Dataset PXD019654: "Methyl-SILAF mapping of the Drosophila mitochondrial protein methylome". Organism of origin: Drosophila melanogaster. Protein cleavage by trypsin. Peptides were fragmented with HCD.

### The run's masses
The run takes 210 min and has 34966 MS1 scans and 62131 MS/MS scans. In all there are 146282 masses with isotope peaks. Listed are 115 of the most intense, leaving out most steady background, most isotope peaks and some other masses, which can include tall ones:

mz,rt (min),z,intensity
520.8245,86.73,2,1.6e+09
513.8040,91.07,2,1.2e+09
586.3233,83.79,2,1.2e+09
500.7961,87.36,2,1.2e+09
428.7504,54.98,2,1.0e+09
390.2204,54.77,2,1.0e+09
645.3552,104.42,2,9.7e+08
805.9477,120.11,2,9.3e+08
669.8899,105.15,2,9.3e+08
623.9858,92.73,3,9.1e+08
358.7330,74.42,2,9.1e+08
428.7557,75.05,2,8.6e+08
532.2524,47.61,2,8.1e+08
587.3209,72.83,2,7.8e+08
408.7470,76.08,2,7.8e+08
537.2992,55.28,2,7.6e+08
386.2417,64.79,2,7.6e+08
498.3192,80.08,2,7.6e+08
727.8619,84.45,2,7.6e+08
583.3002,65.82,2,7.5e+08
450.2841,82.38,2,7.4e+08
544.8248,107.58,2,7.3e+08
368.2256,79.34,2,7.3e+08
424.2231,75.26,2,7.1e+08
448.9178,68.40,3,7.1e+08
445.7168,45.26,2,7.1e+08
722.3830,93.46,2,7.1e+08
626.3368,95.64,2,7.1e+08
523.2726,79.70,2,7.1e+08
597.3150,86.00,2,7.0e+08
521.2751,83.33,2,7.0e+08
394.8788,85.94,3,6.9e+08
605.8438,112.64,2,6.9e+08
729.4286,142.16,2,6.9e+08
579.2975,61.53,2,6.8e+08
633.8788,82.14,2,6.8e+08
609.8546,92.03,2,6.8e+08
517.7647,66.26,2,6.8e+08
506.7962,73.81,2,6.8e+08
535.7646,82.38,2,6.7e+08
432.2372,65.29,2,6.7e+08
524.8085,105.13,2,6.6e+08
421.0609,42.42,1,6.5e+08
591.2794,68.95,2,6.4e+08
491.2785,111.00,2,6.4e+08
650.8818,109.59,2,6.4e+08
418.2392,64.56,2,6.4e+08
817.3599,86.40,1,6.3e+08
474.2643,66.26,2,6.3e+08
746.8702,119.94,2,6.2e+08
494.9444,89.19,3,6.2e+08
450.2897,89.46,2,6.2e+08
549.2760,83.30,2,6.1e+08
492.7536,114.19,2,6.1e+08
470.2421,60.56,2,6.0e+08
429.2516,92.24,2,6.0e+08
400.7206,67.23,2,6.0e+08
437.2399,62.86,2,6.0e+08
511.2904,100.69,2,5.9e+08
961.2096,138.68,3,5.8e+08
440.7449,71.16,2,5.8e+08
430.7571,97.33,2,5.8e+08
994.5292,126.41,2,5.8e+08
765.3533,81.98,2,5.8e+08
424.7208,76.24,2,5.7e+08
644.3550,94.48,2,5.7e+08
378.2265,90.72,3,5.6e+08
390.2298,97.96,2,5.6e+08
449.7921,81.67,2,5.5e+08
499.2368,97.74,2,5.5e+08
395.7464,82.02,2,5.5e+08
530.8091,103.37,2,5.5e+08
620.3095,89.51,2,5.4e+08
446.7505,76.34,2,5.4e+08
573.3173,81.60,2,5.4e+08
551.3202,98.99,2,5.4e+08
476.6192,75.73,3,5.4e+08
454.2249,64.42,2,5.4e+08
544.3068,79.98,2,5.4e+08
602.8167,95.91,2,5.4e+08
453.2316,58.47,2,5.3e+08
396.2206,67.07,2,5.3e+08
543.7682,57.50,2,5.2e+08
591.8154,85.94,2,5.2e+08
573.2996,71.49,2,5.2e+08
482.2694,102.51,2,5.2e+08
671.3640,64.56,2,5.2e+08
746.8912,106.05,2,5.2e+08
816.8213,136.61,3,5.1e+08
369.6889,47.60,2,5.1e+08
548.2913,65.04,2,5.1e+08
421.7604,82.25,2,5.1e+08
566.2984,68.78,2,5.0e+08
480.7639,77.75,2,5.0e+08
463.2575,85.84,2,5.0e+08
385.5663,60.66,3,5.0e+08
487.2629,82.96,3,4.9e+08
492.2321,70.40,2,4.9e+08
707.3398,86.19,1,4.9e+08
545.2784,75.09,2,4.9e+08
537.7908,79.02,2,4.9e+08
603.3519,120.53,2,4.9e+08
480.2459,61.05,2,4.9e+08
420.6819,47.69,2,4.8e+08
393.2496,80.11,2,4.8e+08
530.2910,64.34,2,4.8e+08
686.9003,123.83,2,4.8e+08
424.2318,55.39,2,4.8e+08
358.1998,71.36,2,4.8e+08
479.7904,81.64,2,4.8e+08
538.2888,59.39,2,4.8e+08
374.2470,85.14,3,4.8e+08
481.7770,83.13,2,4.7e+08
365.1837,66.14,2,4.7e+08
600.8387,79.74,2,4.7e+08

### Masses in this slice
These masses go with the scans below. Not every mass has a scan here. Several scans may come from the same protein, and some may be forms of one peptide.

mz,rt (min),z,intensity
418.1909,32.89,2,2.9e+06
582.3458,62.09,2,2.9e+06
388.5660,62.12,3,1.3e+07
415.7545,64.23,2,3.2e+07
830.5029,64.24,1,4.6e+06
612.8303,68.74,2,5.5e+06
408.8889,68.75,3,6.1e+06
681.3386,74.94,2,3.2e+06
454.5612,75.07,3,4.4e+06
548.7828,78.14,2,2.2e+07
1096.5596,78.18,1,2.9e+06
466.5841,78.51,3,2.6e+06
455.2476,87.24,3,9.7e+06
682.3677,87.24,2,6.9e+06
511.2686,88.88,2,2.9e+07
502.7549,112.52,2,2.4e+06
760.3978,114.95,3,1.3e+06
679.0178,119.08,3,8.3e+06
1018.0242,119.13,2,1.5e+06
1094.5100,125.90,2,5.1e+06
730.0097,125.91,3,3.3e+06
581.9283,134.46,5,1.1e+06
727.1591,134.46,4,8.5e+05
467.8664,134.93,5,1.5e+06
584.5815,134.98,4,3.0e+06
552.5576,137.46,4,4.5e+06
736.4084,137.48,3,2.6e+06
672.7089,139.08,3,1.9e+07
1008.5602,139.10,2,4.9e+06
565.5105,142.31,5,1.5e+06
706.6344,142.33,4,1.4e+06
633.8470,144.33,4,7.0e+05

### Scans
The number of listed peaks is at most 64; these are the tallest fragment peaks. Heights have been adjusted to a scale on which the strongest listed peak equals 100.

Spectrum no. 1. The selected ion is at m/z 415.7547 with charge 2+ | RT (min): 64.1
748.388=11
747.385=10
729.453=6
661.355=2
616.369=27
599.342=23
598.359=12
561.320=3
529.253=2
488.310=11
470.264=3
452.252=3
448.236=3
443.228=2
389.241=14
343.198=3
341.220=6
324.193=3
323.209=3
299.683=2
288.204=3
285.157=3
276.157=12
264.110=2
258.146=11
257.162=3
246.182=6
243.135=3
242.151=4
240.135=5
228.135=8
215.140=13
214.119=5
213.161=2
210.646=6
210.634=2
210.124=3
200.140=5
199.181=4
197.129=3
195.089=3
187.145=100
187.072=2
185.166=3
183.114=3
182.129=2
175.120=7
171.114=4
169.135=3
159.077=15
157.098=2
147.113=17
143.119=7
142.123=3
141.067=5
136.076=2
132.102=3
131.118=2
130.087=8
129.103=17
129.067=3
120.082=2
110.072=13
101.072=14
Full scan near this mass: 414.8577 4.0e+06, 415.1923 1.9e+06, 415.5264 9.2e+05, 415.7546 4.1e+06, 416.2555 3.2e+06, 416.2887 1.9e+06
Peak labels:
imm Q	101.072
y1-H2O	129.103
y1-NH3	130.087
y1	147.113
int. VI-CO	185.166
a2	187.145
b2-H2O	197.129
int. QV-CO	200.140
int. VI	213.161
b2	215.140
int. QV	228.135
int. LQ	242.151
int. IE	243.135
y2-H2O	258.146
y2	276.157
y5-H2O 2+	299.683
int. LQV	341.220
b3	343.198
y3	389.241
int. QVIE	470.264
y4	488.310
y5-H2O	598.359
y5-NH3	599.342
y5	616.369
y6	729.453
Peptide: TLQVIEK - high
From: Leucine-rich PPR motif-containing protein, mitochondrial (bsf, Q9VJ86)

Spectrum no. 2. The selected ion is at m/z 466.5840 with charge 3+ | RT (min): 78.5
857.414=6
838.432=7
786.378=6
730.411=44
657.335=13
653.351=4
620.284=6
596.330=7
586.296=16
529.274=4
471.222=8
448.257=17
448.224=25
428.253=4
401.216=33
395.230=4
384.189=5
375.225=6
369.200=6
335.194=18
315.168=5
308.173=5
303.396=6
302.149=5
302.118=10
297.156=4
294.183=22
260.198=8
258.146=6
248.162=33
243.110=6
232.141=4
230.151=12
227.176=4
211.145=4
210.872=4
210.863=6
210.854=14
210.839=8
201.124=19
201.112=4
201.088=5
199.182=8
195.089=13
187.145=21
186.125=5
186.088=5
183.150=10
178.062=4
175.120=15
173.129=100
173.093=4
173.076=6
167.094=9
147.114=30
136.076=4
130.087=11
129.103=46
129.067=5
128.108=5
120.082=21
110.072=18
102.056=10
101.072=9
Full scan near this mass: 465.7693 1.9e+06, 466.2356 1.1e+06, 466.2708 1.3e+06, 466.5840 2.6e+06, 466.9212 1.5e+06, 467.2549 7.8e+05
Peak labels:
imm Q	101.072
imm E	102.056
y1	175.120
a2	199.182
y3 2+	201.112
b2	227.176
y3-NH3	384.189
y3	401.216
b4	428.253
y4	529.274
y5	586.296
y6	657.335
y7	786.378
y8	857.414
Peptide: ILNSLAEAGQPER - fairly high
From: Leucine-rich PPR motif-containing protein, mitochondrial (bsf, Q9VJ86)
Probably co-isolated: SIGGGAIDIK, 2+, precursor 465.77. Ions: y1 147.114, b2 201.124, b3 258.146, y2 260.198, b4 315.168, y3 375.225, y8 730.411

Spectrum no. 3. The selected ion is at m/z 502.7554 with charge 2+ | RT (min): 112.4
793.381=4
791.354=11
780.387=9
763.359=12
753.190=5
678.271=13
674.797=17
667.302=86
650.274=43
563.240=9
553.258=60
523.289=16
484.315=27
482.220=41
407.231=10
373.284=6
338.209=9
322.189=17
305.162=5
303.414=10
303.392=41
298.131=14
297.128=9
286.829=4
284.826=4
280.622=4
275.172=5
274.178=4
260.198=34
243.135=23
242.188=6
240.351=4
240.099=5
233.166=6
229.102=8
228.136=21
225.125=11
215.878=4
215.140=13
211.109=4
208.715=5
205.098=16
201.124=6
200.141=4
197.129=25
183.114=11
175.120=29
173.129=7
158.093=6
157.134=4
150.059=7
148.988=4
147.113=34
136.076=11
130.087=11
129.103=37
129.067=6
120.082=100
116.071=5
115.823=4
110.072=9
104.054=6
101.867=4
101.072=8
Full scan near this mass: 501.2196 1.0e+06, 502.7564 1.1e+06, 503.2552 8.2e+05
Peak labels:
imm Q	101.072
imm F	120.082
y1-NH3	158.093
y1	175.120
a2	197.129
int. LN-CO	200.141
b2	225.125
int. LN	228.136
y2-NH3	305.162
y2	322.189
b3	338.209
y3	482.220
b5	523.289
y4	553.258
y5-NH3	650.274
y5	667.302
y6-NH3	763.359
y6	780.387
Peptide: [Gln->pyro-Glu]-QLLNAC[Carbamidomethyl]FR - high
From: Leucine-rich PPR motif-containing protein, mitochondrial (bsf, Q9VJ86)

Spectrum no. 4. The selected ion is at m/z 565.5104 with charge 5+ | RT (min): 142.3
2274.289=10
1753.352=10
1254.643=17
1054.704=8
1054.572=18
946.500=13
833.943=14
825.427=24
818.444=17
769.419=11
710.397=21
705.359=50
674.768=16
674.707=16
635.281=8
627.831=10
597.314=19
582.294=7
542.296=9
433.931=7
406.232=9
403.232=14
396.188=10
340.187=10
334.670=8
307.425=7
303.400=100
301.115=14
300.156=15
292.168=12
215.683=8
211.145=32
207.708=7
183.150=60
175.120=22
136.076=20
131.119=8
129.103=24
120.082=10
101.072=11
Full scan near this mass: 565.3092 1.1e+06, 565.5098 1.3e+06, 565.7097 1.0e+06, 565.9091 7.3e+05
Peak labels:
imm Q	101.072
imm Y	136.076
y1	175.120
int. PL-CO	183.150
int. PL	211.145
b2	292.168
int. EGL	300.156
int. NEG	301.115
int. PLE	340.187
y3	403.232
y5	597.314
y11 2+	627.831
b6	705.359
y6	710.397
y14 2+	769.419
b7	818.444
y7	825.427
y15 2+	833.943
b8	946.500
y9	1054.572
y11	1254.643
Peptide: YKNEGLLQPLEGLIEATKDLGHIDR with an M+1 precursor - high
From: Leucine-rich PPR motif-containing protein, mitochondrial (bsf, Q9VJ86)

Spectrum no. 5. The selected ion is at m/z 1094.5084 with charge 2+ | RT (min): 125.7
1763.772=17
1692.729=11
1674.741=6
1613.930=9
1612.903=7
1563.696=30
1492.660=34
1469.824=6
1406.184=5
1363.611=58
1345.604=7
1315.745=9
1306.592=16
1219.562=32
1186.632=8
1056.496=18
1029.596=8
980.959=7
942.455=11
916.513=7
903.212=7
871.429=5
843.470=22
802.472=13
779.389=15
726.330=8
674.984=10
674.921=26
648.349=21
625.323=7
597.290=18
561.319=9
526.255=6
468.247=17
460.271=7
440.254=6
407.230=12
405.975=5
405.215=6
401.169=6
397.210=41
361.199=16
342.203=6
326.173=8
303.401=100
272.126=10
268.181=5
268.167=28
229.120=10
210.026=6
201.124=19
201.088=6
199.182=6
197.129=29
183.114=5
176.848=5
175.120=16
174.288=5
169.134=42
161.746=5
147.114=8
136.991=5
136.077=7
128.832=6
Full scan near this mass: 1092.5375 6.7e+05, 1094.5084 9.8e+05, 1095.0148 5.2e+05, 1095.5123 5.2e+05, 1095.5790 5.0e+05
Peak labels:
imm Y	136.077
int. VP-CO	169.134
y1	175.120
int. VP	197.129
int. AE	201.088
a2	201.124
b2	229.120
int. PVA	268.167
int. AEA	272.126
b3	326.173
y2	361.199
int. PVAE	397.210
int. AEAE	401.169
b4-H2O	407.230
y3	460.271
int. PVAEA	468.247
y4	561.319
int. PVAEAE	597.290
b6	625.323
y5	648.349
y6	779.389
y7	942.455
y8	1056.496
y9	1219.562
y10	1306.592
y11-H2O	1345.604
y11	1363.611
y12	1492.660
y13	1563.696
y14-H2O	1674.741
y14	1692.729
y15	1763.772
Peptide: EVPVAEAEGSYNYMSTVWR - high
From: Leucine-rich PPR motif-containing protein, mitochondrial (bsf, Q9VJ86)

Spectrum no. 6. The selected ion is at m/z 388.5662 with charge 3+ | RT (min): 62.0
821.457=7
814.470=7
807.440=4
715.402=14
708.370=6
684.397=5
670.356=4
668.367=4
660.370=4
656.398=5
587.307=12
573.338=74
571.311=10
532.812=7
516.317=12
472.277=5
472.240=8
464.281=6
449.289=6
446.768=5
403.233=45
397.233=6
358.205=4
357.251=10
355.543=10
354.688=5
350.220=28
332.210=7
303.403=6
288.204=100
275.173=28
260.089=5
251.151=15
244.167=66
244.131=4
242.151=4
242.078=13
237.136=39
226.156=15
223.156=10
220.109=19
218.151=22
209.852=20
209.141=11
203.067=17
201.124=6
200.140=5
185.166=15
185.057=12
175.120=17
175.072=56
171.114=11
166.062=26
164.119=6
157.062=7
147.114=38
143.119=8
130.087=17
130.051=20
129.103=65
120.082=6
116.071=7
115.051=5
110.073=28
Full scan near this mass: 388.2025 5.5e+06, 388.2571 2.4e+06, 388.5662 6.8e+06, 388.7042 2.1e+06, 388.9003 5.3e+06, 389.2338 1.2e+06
Peak labels:
imm H	110.073
y1-H2O	129.103
y1-NH3	130.087
y1	147.114
a2	209.141
y2-H2O	226.156
b2	237.136
y2	244.167
b3-H2O	332.210
b3	350.220
y9 3+	355.543
y3	357.251
y6 2+	358.205
b4	449.289
y8 2+	464.281
int. KDDI	472.240
y4	472.277
y9 2+	532.812
y5	587.307
y6	715.402
b7	807.440
y7	814.470
Peptide: VHLVKDDIPK - high
From: Leucine-rich PPR motif-containing protein, mitochondrial (bsf, Q9VJ86)
Probably co-isolated: DSGIDIR, 2+, precursor 388.20. Ions: y1 175.120, b2 203.067, b3 260.089, y2 288.204, y3 403.233, y4 516.317, y5 573.338, y6 660.370

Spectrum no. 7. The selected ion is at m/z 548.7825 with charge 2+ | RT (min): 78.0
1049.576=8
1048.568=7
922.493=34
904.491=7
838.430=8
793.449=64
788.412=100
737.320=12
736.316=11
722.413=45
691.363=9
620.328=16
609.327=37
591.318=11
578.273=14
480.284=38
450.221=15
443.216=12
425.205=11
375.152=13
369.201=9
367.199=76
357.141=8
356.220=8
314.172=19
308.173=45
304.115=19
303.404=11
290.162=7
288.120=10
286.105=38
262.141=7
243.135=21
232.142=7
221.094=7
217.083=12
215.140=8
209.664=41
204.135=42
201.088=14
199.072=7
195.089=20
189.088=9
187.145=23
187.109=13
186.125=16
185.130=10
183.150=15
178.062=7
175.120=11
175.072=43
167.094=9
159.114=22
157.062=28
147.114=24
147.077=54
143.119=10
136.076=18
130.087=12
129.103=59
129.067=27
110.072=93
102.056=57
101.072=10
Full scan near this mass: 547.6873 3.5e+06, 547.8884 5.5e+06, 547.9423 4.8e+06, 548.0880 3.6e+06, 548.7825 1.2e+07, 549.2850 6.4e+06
Peak labels:
imm E	102.056
y1-H2O	129.103
y1-NH3	130.087
imm Y	136.076
a2	147.077
y1	147.114
b2-H2O	157.062
b2	175.072
int. AL	185.130
y2-H2O	186.125
y2-NH3	187.109
int. SE-CO	189.088
int. SE-H2O	199.072
int. EA	201.088
y2	204.135
int. LE-CO	215.140
int. SE	217.083
int. YG	221.094
int. LE	243.135
b3-H2O	286.105
int. SEA	288.120
b3	304.115
int. EAL	314.172
int. LEI	356.220
b4-H2O	357.141
y3	367.199
b4	375.152
int. EALE	443.216
y4	480.284
y5-H2O	591.318
y5	609.327
y6	722.413
y7	793.449
y8	922.493
Peptide: SSEALEIYGK - high
From: Leucine-rich PPR motif-containing protein, mitochondrial (bsf, Q9VJ86)

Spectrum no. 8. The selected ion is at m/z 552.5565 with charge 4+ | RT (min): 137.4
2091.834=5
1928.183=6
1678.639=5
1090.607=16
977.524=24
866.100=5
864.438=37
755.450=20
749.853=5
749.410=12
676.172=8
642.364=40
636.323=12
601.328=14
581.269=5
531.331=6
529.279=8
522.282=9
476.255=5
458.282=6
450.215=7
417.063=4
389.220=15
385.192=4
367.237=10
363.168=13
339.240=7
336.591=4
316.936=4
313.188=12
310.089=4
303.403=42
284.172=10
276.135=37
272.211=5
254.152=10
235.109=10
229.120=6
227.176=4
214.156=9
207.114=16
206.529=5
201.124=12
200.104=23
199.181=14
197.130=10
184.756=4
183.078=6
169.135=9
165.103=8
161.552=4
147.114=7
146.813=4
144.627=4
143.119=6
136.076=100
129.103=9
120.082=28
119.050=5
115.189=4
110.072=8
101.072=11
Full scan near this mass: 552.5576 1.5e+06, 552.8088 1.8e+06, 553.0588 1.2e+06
Peak labels:
imm Q	101.072
imm H	110.072
imm F	120.082
y1-H2O	129.103
imm Y	136.076
y1	147.114
int. PV-CO	169.135
int. PV	197.130
int. LI-CO	199.181
int. AQ	200.104
int. ID-CO	201.124
int. YA-CO	207.114
int. LI	227.176
int. ID	229.120
int. YA	235.109
int. PVG	254.152
b2	276.135
y2	284.172
int. AQL	313.188
int. YAQ	363.168
int. IPVG	367.237
b3	389.220
int. IYAQ	476.255
y4	522.282
y10-NH3 2+	601.328
y5	636.323
b6	642.364
y6	749.410
b7	755.450
y7	864.438
y8	977.524
y9	1090.607
Peptide: FQIPVGIYAQLIDLNTHHK - high
From: Leucine-rich PPR motif-containing protein, mitochondrial (bsf, Q9VJ86)

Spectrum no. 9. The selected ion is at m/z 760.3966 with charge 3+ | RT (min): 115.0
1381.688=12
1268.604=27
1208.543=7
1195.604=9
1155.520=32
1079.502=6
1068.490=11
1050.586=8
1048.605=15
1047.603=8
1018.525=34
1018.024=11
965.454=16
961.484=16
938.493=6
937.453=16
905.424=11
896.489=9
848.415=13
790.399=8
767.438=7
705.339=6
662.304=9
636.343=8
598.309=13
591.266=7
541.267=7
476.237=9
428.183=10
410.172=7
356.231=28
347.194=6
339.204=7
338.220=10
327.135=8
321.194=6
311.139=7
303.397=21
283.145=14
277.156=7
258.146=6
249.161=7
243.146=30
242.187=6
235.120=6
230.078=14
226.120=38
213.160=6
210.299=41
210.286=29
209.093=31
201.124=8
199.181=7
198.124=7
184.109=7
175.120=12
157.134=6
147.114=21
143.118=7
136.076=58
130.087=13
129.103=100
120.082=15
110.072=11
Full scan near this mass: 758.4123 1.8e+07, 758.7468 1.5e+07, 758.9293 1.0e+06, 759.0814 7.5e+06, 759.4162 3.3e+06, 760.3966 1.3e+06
Peak labels:
y1-H2O	129.103
y1-NH3	130.087
imm Y	136.076
y1	147.114
b2-NH3	226.120
b2	243.146
y2-H2O	258.146
b3-H2O	338.220
b3-NH3	339.204
y3	347.194
b3	356.231
int. YYT-H2O	410.172
int. YYT	428.183
y4	476.237
int. IYYT	541.267
y5	591.266
y6	662.304
y7	790.399
b7	896.489
y8	905.424
y16 2+	961.484
y17 2+	1018.024
y17 2+ isotope	1018.525
y9	1068.490
y10	1155.520
y11	1268.604
y12	1381.688
Peptide: NKIYYTLLLSYDKADEAEK with an M+2 precursor - high
From: Leucine-rich PPR motif-containing protein, mitochondrial (bsf, Q9VJ86)

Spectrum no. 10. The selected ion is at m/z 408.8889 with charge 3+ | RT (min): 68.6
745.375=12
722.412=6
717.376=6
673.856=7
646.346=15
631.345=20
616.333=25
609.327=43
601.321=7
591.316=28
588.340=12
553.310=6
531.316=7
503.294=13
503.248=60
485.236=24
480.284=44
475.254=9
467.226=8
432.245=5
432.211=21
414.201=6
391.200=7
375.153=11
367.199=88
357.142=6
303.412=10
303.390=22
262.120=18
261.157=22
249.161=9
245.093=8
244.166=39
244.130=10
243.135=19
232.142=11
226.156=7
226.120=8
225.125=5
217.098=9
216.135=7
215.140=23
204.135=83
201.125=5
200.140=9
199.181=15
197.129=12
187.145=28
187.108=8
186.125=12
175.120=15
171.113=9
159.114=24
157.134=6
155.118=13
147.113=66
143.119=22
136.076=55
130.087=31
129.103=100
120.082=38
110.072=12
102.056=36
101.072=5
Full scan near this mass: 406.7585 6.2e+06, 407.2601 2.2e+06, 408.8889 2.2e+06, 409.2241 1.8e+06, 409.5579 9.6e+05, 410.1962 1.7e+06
Compared with scan 7, the neutral mass is about 128.09 Da heavier. Shared peaks include scan 7's y1, y2, y3, y4, y5 and y6. Moved by the same mass: scan 7's b3 to 432.211 (b4 here), b4 to 503.248 (b5 here).
Peak labels:
imm E	102.056
y1-H2O	129.103
y1-NH3	130.087
imm Y	136.076
y1	147.113
y2-H2O	186.125
y2-NH3	187.108
y2	204.135
int. LE-CO	215.140
b2	216.135
int. LE-H2O	225.125
int. LE	243.135
y3	367.199
int. SSEA	375.153
b4-H2O	414.201
b4	432.211
a5	475.254
y4	480.284
b5-H2O	485.236
b5	503.248
a6	588.340
y5-H2O	591.316
y5	609.327
b6	616.333
a7	717.376
y6	722.412
b7	745.375
Peptide: KSSEALEIYGK - high
From: Leucine-rich PPR motif-containing protein, mitochondrial (bsf, Q9VJ86)

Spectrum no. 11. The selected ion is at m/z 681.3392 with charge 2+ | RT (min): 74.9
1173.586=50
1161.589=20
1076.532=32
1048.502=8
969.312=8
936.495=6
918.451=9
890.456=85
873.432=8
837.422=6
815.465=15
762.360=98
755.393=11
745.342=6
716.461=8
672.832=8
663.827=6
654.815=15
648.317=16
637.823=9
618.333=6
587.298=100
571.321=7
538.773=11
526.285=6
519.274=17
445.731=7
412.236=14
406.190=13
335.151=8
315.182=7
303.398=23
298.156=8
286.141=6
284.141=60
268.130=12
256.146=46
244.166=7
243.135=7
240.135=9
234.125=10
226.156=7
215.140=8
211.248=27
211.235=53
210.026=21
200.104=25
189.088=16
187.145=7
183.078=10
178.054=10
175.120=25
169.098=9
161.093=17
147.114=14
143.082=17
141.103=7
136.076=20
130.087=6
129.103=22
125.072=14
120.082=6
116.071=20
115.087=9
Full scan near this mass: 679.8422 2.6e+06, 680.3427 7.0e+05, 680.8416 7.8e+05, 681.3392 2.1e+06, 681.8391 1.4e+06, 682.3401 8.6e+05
Peak labels:
a2	161.093
y1	175.120
b2	189.088
int. EL-CO	215.140
int. EL	243.135
int. PW-CO	256.146
b3-H2O	268.130
int. PW	284.141
b3	286.141
int. WK	315.182
y2	335.151
y3	406.190
int. PWK	412.236
y7 2+	445.731
y4	519.274
y8 2+	538.773
y9 2+	587.298
y10 2+	637.823
y5	648.317
y6	762.360
y7-NH3	873.432
y7	890.456
y8	1076.532
y9	1173.586
Peptide: STPWKNELAC[Carbamidomethyl]R - high
From: Leucine-rich PPR motif-containing protein, mitochondrial (bsf, Q9VJ86)

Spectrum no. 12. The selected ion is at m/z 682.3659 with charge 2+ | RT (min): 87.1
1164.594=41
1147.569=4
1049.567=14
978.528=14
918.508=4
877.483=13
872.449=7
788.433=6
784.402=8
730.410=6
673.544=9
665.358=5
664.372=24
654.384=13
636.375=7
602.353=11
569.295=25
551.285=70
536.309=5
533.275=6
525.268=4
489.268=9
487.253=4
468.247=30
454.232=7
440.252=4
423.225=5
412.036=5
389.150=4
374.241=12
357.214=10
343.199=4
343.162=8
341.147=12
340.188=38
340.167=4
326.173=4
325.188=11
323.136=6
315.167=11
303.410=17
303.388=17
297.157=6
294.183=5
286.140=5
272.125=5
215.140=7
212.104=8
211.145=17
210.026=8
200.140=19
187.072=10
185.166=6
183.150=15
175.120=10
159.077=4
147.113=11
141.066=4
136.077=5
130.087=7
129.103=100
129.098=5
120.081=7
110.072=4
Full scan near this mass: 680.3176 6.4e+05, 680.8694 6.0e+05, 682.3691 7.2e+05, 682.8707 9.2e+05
Peak labels:
imm F	120.081
y1-H2O	129.103
y1-NH3	130.087
y1	147.113
b2	200.140
b3-H2O	297.157
b3	315.167
int. LDN	343.162
y3-NH3	357.214
y3	374.241
b5	487.253
y4	489.268
y5	602.353
y6	730.410
y7	877.483
y8	978.528
y9	1049.567
y10-NH3	1147.569
y10	1164.594
Peptide: AKDATFQLDNLK - high
From: Leucine-rich PPR motif-containing protein, mitochondrial (bsf, Q9VJ86)

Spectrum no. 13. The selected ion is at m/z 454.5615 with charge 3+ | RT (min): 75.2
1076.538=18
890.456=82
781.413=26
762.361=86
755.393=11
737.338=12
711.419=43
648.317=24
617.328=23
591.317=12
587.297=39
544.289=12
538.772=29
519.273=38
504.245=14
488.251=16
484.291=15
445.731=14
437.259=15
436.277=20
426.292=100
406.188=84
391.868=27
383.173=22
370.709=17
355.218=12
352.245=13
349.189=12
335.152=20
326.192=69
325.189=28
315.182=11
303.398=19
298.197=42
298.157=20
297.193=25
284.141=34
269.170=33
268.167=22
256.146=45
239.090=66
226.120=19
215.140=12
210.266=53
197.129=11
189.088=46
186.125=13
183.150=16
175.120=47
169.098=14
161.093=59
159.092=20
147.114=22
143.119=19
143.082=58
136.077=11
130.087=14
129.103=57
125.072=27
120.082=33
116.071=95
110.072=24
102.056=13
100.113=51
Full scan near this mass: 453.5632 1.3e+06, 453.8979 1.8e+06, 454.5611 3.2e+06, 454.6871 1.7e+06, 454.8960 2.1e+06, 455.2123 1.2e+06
The same neutral mass as scan 11, at another charge and at about the same time. The peaks in common include scan 11's y4, y5, y6, y7, y7 2+, y8, y8 2+ and y9 2+.
Peak labels:
imm E	102.056
imm W	159.092
a2	161.093
y1	175.120
b2	189.088
y2	335.152
y9 3+	391.868
y3	406.188
y7 2+	445.731
y4	519.273
y8 2+	538.772
y9 2+	587.297
y5	648.317
y6	762.361
y7	890.456
y8	1076.538
Peptide: STPWKNELAC[Carbamidomethyl]R - high
From: Leucine-rich PPR motif-containing protein, mitochondrial (bsf, Q9VJ86)

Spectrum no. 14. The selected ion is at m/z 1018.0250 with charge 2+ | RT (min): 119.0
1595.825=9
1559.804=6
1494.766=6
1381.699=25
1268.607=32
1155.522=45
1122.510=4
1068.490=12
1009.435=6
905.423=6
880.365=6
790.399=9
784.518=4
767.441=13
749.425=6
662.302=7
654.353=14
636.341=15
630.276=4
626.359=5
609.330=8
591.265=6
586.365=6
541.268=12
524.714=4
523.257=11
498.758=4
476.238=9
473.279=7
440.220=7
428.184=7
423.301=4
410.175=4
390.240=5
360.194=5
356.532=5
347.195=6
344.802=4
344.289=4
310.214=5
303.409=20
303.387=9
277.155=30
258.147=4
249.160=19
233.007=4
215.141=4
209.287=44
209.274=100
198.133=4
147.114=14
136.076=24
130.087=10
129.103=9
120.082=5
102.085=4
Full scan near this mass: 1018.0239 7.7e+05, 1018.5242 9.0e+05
Peak labels:
y1-H2O	129.103
y1-NH3	130.087
imm Y	136.076
y1	147.114
int. TL	215.141
a2	249.160
y2-H2O	258.147
b2	277.155
y3	347.195
int. YYT-H2O	410.175
int. YYT	428.184
b3	440.220
y4	476.238
b4-H2O	523.257
b4	541.268
y5	591.265
a5	626.359
b5-H2O	636.341
b5	654.353
y6	662.302
b6-H2O	749.425
b6	767.441
y7	790.399
y8	905.423
y9	1068.490
y10	1155.522
y11	1268.607
y12	1381.699
y13	1494.766
b13	1559.804
y14	1595.825
Peptide: IYYTLLLSYDKADEAEK - high
From: Leucine-rich PPR motif-containing protein, mitochondrial (bsf, Q9VJ86)

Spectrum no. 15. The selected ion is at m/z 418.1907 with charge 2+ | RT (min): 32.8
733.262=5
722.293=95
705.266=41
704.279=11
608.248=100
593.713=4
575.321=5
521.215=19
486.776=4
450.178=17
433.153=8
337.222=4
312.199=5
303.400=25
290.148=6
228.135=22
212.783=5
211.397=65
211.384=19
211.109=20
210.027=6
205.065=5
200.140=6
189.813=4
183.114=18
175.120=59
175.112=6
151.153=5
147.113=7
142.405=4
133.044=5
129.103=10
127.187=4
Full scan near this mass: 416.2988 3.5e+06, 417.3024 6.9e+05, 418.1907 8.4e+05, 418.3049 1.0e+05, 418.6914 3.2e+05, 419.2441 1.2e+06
Peak labels:
imm C(cam)	133.044
y1	175.120
a2	200.140
b2-NH3	211.109
b2	228.135
y2	290.148
y3-NH3	433.153
y3	450.178
y4	521.215
y5	608.248
y6-H2O	704.279
y6-NH3	705.266
y6	722.293
Peptide: INSAC[Carbamidomethyl]DR - high
From: Leucine-rich PPR motif-containing protein, mitochondrial (bsf, Q9VJ86)

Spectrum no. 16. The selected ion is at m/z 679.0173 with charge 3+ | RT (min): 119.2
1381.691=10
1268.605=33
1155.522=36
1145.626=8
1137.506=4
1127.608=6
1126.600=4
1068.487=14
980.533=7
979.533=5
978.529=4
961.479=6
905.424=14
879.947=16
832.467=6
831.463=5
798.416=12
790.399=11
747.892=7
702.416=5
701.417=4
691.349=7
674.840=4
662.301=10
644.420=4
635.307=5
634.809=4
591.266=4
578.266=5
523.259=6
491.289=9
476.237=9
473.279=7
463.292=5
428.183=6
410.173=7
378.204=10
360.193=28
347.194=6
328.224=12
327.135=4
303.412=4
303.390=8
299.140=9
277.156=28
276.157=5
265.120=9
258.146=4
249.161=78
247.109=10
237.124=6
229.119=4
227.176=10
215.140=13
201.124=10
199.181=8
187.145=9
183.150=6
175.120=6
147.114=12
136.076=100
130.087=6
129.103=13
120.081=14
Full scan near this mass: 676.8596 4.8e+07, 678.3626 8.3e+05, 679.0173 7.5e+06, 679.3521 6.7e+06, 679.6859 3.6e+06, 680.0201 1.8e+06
The same neutral mass as scan 14, in a different charge state and at about the same time. Shared peaks include scan 14's y5, y6, y7, y8, y9, y10, y11 and y12.
Peak labels:
y1-H2O	129.103
y1-NH3	130.087
imm Y	136.076
y1	147.114
int. TL-CO	187.145
int. LL-CO	199.181
int. LS	201.124
int. TL	215.140
int. LL	227.176
int. YT-CO	237.124
int. YT-H2O	247.109
a2	249.161
y2-H2O	258.146
int. YT	265.120
y2	276.157
b2	277.156
int. YY-CO	299.140
int. YY	327.135
int. TLL	328.224
y3	347.194
int. YTL-H2O	360.193
int. YTL	378.204
int. YYT-H2O	410.173
int. YYT	428.183
y4	476.237
int. YTLL	491.289
b4-H2O	523.259
y10 2+	578.266
y5	591.266
y11 2+	634.809
y11 2+ isotope	635.307
y6	662.301
y12 2+	691.349
y13 2+	747.892
y7	790.399
y14 2+	798.416
y15 2+	879.947
y8	905.424
y16 2+	961.479
y9	1068.487
y10-H2O	1137.506
y10	1155.522
y11	1268.605
y12	1381.691
Peptide: IYYTLLLSYDKADEAEK - high
From: Leucine-rich PPR motif-containing protein, mitochondrial (bsf, Q9VJ86)

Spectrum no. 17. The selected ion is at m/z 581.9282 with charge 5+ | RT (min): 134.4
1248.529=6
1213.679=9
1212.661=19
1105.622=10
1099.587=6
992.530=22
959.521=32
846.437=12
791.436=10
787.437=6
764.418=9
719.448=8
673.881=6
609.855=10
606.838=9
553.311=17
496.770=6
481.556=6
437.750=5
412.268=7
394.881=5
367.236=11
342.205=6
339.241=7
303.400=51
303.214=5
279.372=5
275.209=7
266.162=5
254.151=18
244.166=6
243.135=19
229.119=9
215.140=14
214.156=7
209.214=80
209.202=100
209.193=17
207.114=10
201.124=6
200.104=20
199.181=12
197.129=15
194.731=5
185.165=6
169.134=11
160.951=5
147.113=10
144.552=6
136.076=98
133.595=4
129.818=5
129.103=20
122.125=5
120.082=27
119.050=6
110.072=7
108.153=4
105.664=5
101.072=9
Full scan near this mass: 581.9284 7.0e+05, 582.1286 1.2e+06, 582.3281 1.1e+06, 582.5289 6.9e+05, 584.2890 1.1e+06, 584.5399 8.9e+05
Peak labels:
imm Q	101.072
imm H	110.072
imm F	120.082
y1-H2O	129.103
imm Y	136.076
y1	147.113
a2	215.140
b2	243.135
int. PVG	254.151
y2	275.209
int. LID	342.205
int. IPVG	367.236
y3	412.268
y8 2+	496.770
y9 2+	553.311
b11 2+	606.838
y10 2+	609.855
y11 2+	673.881
y6	764.418
b7	846.437
b8	959.521
y8	992.530
y9	1105.622
b11	1212.661
Peptide: LEAEKFQIPVGIYAQLIDLNTHHKK - high
From: Leucine-rich PPR motif-containing protein, mitochondrial (bsf, Q9VJ86)

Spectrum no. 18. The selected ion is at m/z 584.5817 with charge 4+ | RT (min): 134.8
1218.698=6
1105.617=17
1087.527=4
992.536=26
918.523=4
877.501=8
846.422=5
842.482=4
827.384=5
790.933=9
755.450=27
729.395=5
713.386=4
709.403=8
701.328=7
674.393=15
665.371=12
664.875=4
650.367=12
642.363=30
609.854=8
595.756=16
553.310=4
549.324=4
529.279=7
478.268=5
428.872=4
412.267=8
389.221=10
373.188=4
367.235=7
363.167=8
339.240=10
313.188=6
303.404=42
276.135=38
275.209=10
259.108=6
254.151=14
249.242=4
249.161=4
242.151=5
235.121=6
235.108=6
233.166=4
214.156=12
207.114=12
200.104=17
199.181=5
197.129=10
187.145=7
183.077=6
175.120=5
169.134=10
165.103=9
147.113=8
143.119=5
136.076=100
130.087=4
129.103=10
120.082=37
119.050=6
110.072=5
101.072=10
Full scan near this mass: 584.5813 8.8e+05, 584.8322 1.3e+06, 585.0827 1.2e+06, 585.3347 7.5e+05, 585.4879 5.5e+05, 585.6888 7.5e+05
Compared with scan 8, the neutral mass is about 128.10 Da heavier. Shared peaks include scan 8's b2, b3, b6, b7 and y1. Shifted by that mass: scan 8's y2 to 412.267 (y3 here), y6 to 877.501 (y7 here), y7 to 992.536 (y8 here), y8 to 1105.617 (y9 here), y9 to 1218.698 (y10 here).
Peak labels:
imm Q	101.072
imm H	110.072
imm F	120.082
y1-H2O	129.103
y1-NH3	130.087
imm Y	136.076
y1	147.113
int. PV-CO	169.134
int. PV	197.129
int. AQ	200.104
int. YA-CO	207.114
int. QI-CO	214.156
int. YA	235.108
int. QI	242.151
int. PVG	254.151
b2-NH3	259.108
y2	275.209
b2	276.135
int. AQL	313.188
int. YAQ	363.167
int. IPVG	367.235
b3	389.221
y3	412.267
y4	549.324
y9 2+	553.310
y10 2+	609.854
b6	642.363
y5	650.367
y11-H2O 2+	664.875
y11-NH3 2+	665.371
y12 2+	709.403
b7	755.450
y13 2+	790.933
y7	877.501
b8	918.523
y8	992.536
y9	1105.617
y10	1218.698
Peptide: FQIPVGIYAQLIDLNTHHKK - high
From: Leucine-rich PPR motif-containing protein, mitochondrial (bsf, Q9VJ86)

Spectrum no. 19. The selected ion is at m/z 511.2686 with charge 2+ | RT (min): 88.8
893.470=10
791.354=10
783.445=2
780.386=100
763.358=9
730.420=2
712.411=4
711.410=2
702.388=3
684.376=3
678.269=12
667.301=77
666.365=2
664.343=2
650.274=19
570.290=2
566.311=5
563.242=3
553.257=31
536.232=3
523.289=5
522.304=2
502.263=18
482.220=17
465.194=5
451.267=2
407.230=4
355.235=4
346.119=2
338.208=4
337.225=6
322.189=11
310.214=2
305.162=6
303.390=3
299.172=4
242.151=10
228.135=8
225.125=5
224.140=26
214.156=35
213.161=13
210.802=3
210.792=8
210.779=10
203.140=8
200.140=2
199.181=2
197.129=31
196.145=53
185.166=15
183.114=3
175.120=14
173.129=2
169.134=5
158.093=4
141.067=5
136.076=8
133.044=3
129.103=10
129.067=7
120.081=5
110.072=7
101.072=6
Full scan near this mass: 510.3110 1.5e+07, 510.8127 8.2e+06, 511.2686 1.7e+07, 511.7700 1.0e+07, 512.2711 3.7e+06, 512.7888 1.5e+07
Relative to scan 3, this peptide measures about 17.03 Da heavier. Recurring here: that scan's y1, y2, y3, y4, y5 and y6. Shifted by that mass: that scan's b2 to 242.151, b3 to 355.235.
Peak labels:
a1	101.072
imm F	120.081
imm C(cam)	133.044
y1-NH3	158.093
y1	175.120
int. LN-CO	200.140
a2	214.156
b2-H2O	224.140
b2-NH3	225.125
int. LN	228.135
b2	242.151
int. LNA	299.172
y2-NH3	305.162
y2	322.189
b3-H2O	337.225
b3-NH3	338.208
int. NAC[Carbamidomethyl]	346.119
b3	355.235
b4-H2O	451.267
y3-NH3	465.194
y3	482.220
precursor-H2O 2+	502.263
b5-H2O	522.304
b5-NH3	523.289
y4-NH3	536.232
y4	553.257
y5-NH3	650.274
y5	667.301
y6-NH3	763.358
y6	780.386
y7	893.470
Peptide: QLLNAC[Carbamidomethyl]FR - high
From: Leucine-rich PPR motif-containing protein, mitochondrial (bsf, Q9VJ86)

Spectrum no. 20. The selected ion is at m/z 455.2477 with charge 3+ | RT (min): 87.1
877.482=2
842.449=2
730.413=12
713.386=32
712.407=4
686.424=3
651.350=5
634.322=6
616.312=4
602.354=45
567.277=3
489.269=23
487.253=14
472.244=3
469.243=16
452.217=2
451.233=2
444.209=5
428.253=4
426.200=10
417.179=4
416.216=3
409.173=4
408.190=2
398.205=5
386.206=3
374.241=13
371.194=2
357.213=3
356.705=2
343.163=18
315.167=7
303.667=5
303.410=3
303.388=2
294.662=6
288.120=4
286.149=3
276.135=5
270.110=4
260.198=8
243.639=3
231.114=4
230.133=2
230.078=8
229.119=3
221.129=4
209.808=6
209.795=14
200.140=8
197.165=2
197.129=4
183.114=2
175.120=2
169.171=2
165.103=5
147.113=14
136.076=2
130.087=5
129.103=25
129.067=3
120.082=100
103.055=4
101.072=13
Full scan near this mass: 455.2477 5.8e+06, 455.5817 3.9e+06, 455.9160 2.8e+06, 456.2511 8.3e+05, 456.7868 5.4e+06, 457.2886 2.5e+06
Same neutral mass as scan 12, at another charge and at about the same time. Shared peaks include that scan's b3, b5, y1, y3, y4, y5, y6 and y7.
Peak labels:
imm Q	101.072
imm F	120.082
y1-H2O	129.103
y1-NH3	130.087
y1	147.113
b2-NH3	183.114
b2	200.140
int. LD	229.119
int. DN	230.078
y2	260.198
int. DAT-H2O	270.110
int. FQ	276.135
int. DAT	288.120
b3	315.167
int. LDN	343.163
y6-H2O 2+	356.705
y3-NH3	357.213
y3	374.241
b4	386.206
int. KDAT	416.216
b5-H2O	469.243
y4-NH3	472.244
b5	487.253
y4	489.269
y5	602.354
b6-H2O	616.312
b6	634.322
y6-H2O	712.407
y6-NH3	713.386
y6	730.413
y7	877.482
Peptide: AKDATFQLDNLK - high
From: Leucine-rich PPR motif-containing protein, mitochondrial (bsf, Q9VJ86)

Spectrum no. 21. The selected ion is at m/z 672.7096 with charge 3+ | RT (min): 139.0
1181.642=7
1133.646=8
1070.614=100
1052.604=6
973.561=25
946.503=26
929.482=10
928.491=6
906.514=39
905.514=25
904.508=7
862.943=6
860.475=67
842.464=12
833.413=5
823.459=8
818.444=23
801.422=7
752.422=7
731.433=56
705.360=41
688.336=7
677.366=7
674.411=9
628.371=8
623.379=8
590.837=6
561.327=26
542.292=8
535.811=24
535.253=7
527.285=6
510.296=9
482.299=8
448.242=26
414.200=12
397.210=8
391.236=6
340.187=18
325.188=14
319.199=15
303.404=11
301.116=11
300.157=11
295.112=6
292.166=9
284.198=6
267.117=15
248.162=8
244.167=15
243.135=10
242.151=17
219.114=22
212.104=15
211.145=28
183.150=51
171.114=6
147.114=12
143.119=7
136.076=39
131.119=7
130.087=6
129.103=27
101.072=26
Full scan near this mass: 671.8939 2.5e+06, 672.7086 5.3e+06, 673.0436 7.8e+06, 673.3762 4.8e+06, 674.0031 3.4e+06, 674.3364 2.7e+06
Peak labels:
imm Q	101.072
y1-H2O	129.103
y1-NH3	130.087
imm Y	136.076
int. GL-CO	143.119
y1	147.114
int. GL	171.114
int. PL-CO	183.150
int. PL	211.145
int. LQ	242.151
int. LE	243.135
y2	248.162
int. GLL	284.198
b2	292.166
int. EGL	300.157
int. NEG	301.116
y3	319.199
int. PLE	340.187
int. PLEG	397.210
int. NEGL	414.200
y4	448.242
int. PLEGL	510.296
b4	535.253
y10 2+	535.811
y5	561.327
y11-H2O 2+	590.837
int. PLEGLI	623.379
y6	674.411
a6	677.366
b6-NH3	688.336
b6	705.360
y7	731.433
b7-NH3	801.422
b7	818.444
y8-H2O	842.464
y8	860.475
b8-H2O	928.491
b8-NH3	929.482
b8	946.503
y9	973.561
y10-H2O	1052.604
y10	1070.614
y11-NH3	1181.642
Peptide: YKNEGLLQPLEGLIEATK - high
From: Leucine-rich PPR motif-containing protein, mitochondrial (bsf, Q9VJ86)

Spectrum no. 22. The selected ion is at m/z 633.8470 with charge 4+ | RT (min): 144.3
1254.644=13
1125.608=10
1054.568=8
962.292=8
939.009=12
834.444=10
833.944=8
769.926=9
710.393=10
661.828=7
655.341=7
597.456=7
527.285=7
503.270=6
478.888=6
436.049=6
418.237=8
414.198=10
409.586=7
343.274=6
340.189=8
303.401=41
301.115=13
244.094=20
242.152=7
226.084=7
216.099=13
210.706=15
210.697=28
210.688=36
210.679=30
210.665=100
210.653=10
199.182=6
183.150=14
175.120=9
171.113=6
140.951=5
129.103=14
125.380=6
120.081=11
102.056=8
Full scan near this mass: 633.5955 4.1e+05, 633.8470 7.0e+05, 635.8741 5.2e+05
Peak labels:
imm E	102.056
y1	175.120
a2	216.099
b2-H2O	226.084
b2	244.094
b3	301.115
int. PLE	340.189
b4	414.198
b5	527.285
b6	655.341
y6	710.393
y15 2+	833.944
y15 2+ isotope	834.444
y17 2+	939.009
y9	1054.568
y10	1125.608
y11	1254.644
Peptide: NEGLLQPLEGLIEATKDLGHIDR with an M+1 precursor - high
From: Leucine-rich PPR motif-containing protein, mitochondrial (bsf, Q9VJ86)

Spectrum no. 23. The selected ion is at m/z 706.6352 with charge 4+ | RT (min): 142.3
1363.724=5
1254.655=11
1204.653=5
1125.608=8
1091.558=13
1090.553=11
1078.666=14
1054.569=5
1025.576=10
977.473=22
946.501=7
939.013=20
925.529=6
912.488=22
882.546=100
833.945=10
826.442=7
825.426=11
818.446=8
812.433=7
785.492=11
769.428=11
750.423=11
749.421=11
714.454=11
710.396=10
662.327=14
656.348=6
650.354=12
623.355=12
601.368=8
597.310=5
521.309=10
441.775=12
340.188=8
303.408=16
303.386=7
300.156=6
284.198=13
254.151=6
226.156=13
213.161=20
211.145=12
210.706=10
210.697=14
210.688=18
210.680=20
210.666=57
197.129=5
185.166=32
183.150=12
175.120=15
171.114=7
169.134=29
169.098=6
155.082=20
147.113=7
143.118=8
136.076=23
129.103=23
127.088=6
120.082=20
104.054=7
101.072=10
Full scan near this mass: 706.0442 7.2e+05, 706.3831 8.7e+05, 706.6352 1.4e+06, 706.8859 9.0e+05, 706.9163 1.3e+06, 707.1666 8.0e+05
Peak labels:
imm Q	101.072
imm Y	136.076
y1	175.120
y5	597.310
y6	710.396
y14 2+	769.428
b7	818.446
y7	825.426
y15 2+	833.945
y17 2+	939.013
b8	946.501
y9	1054.569
y10	1125.608
y11	1254.655
Peptide: YKNEGLLQPLEGLIEATKDLGHIDR with an M+1 precursor - fairly high
From: Leucine-rich PPR motif-containing protein, mitochondrial (bsf, Q9VJ86)

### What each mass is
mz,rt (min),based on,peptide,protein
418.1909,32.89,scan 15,INSAC[Carbamidomethyl]DR,bsf
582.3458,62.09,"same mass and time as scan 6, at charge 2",VHLVKDDIPK,bsf
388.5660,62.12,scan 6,VHLVKDDIPK,bsf
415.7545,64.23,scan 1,TLQVIEK,bsf
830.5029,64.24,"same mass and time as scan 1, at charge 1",TLQVIEK,bsf
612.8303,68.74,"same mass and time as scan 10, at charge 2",KSSEALEIYGK,bsf
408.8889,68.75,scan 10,KSSEALEIYGK,bsf
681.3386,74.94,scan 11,STPWKNELAC[Carbamidomethyl]R,bsf
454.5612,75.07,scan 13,STPWKNELAC[Carbamidomethyl]R,bsf
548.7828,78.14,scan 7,SSEALEIYGK,bsf
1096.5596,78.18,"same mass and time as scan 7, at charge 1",SSEALEIYGK,bsf
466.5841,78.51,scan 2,ILNSLAEAGQPER,bsf
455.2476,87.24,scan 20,AKDATFQLDNLK,bsf
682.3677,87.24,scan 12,AKDATFQLDNLK,bsf
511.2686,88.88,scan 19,QLLNAC[Carbamidomethyl]FR,bsf
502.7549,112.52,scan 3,[Gln->pyro-Glu]-QLLNAC[Carbamidomethyl]FR,bsf
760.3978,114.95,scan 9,NKIYYTLLLSYDKADEAEK with an M+2 precursor,bsf
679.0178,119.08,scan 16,IYYTLLLSYDKADEAEK,bsf
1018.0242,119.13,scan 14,IYYTLLLSYDKADEAEK,bsf
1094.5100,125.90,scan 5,EVPVAEAEGSYNYMSTVWR,bsf
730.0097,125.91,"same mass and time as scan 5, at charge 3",EVPVAEAEGSYNYMSTVWR,bsf
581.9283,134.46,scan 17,LEAEKFQIPVGIYAQLIDLNTHHKK,bsf
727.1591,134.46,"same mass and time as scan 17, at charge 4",LEAEKFQIPVGIYAQLIDLNTHHKK,bsf
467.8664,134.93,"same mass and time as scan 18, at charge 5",FQIPVGIYAQLIDLNTHHKK,bsf
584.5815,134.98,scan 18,FQIPVGIYAQLIDLNTHHKK,bsf
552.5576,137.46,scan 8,FQIPVGIYAQLIDLNTHHK,bsf
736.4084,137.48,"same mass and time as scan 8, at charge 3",FQIPVGIYAQLIDLNTHHK,bsf
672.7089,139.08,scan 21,YKNEGLLQPLEGLIEATK,bsf
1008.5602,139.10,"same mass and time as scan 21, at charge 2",YKNEGLLQPLEGLIEATK,bsf
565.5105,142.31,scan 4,YKNEGLLQPLEGLIEATKDLGHIDR with an M+1 precursor,bsf
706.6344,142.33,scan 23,YKNEGLLQPLEGLIEATKDLGHIDR with an M+1 precursor,bsf
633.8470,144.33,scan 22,NEGLLQPLEGLIEATKDLGHIDR with an M+1 precursor,bsf

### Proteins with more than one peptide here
- Scans 1, 2, 3, 4, 5, 6, 7, 8, 9, 10, 11, 12, 13, 14, 15, 16, 17, 18, 19, 20, 21, 22 and 23: 18 peptides of Leucine-rich PPR motif-containing protein, mitochondrial (bsf, Q9VJ86). These scans cover residues 680-687, 694-735, 738-749, 776-807, 834-843, 857-867 and 926-976 of its 1412 residues.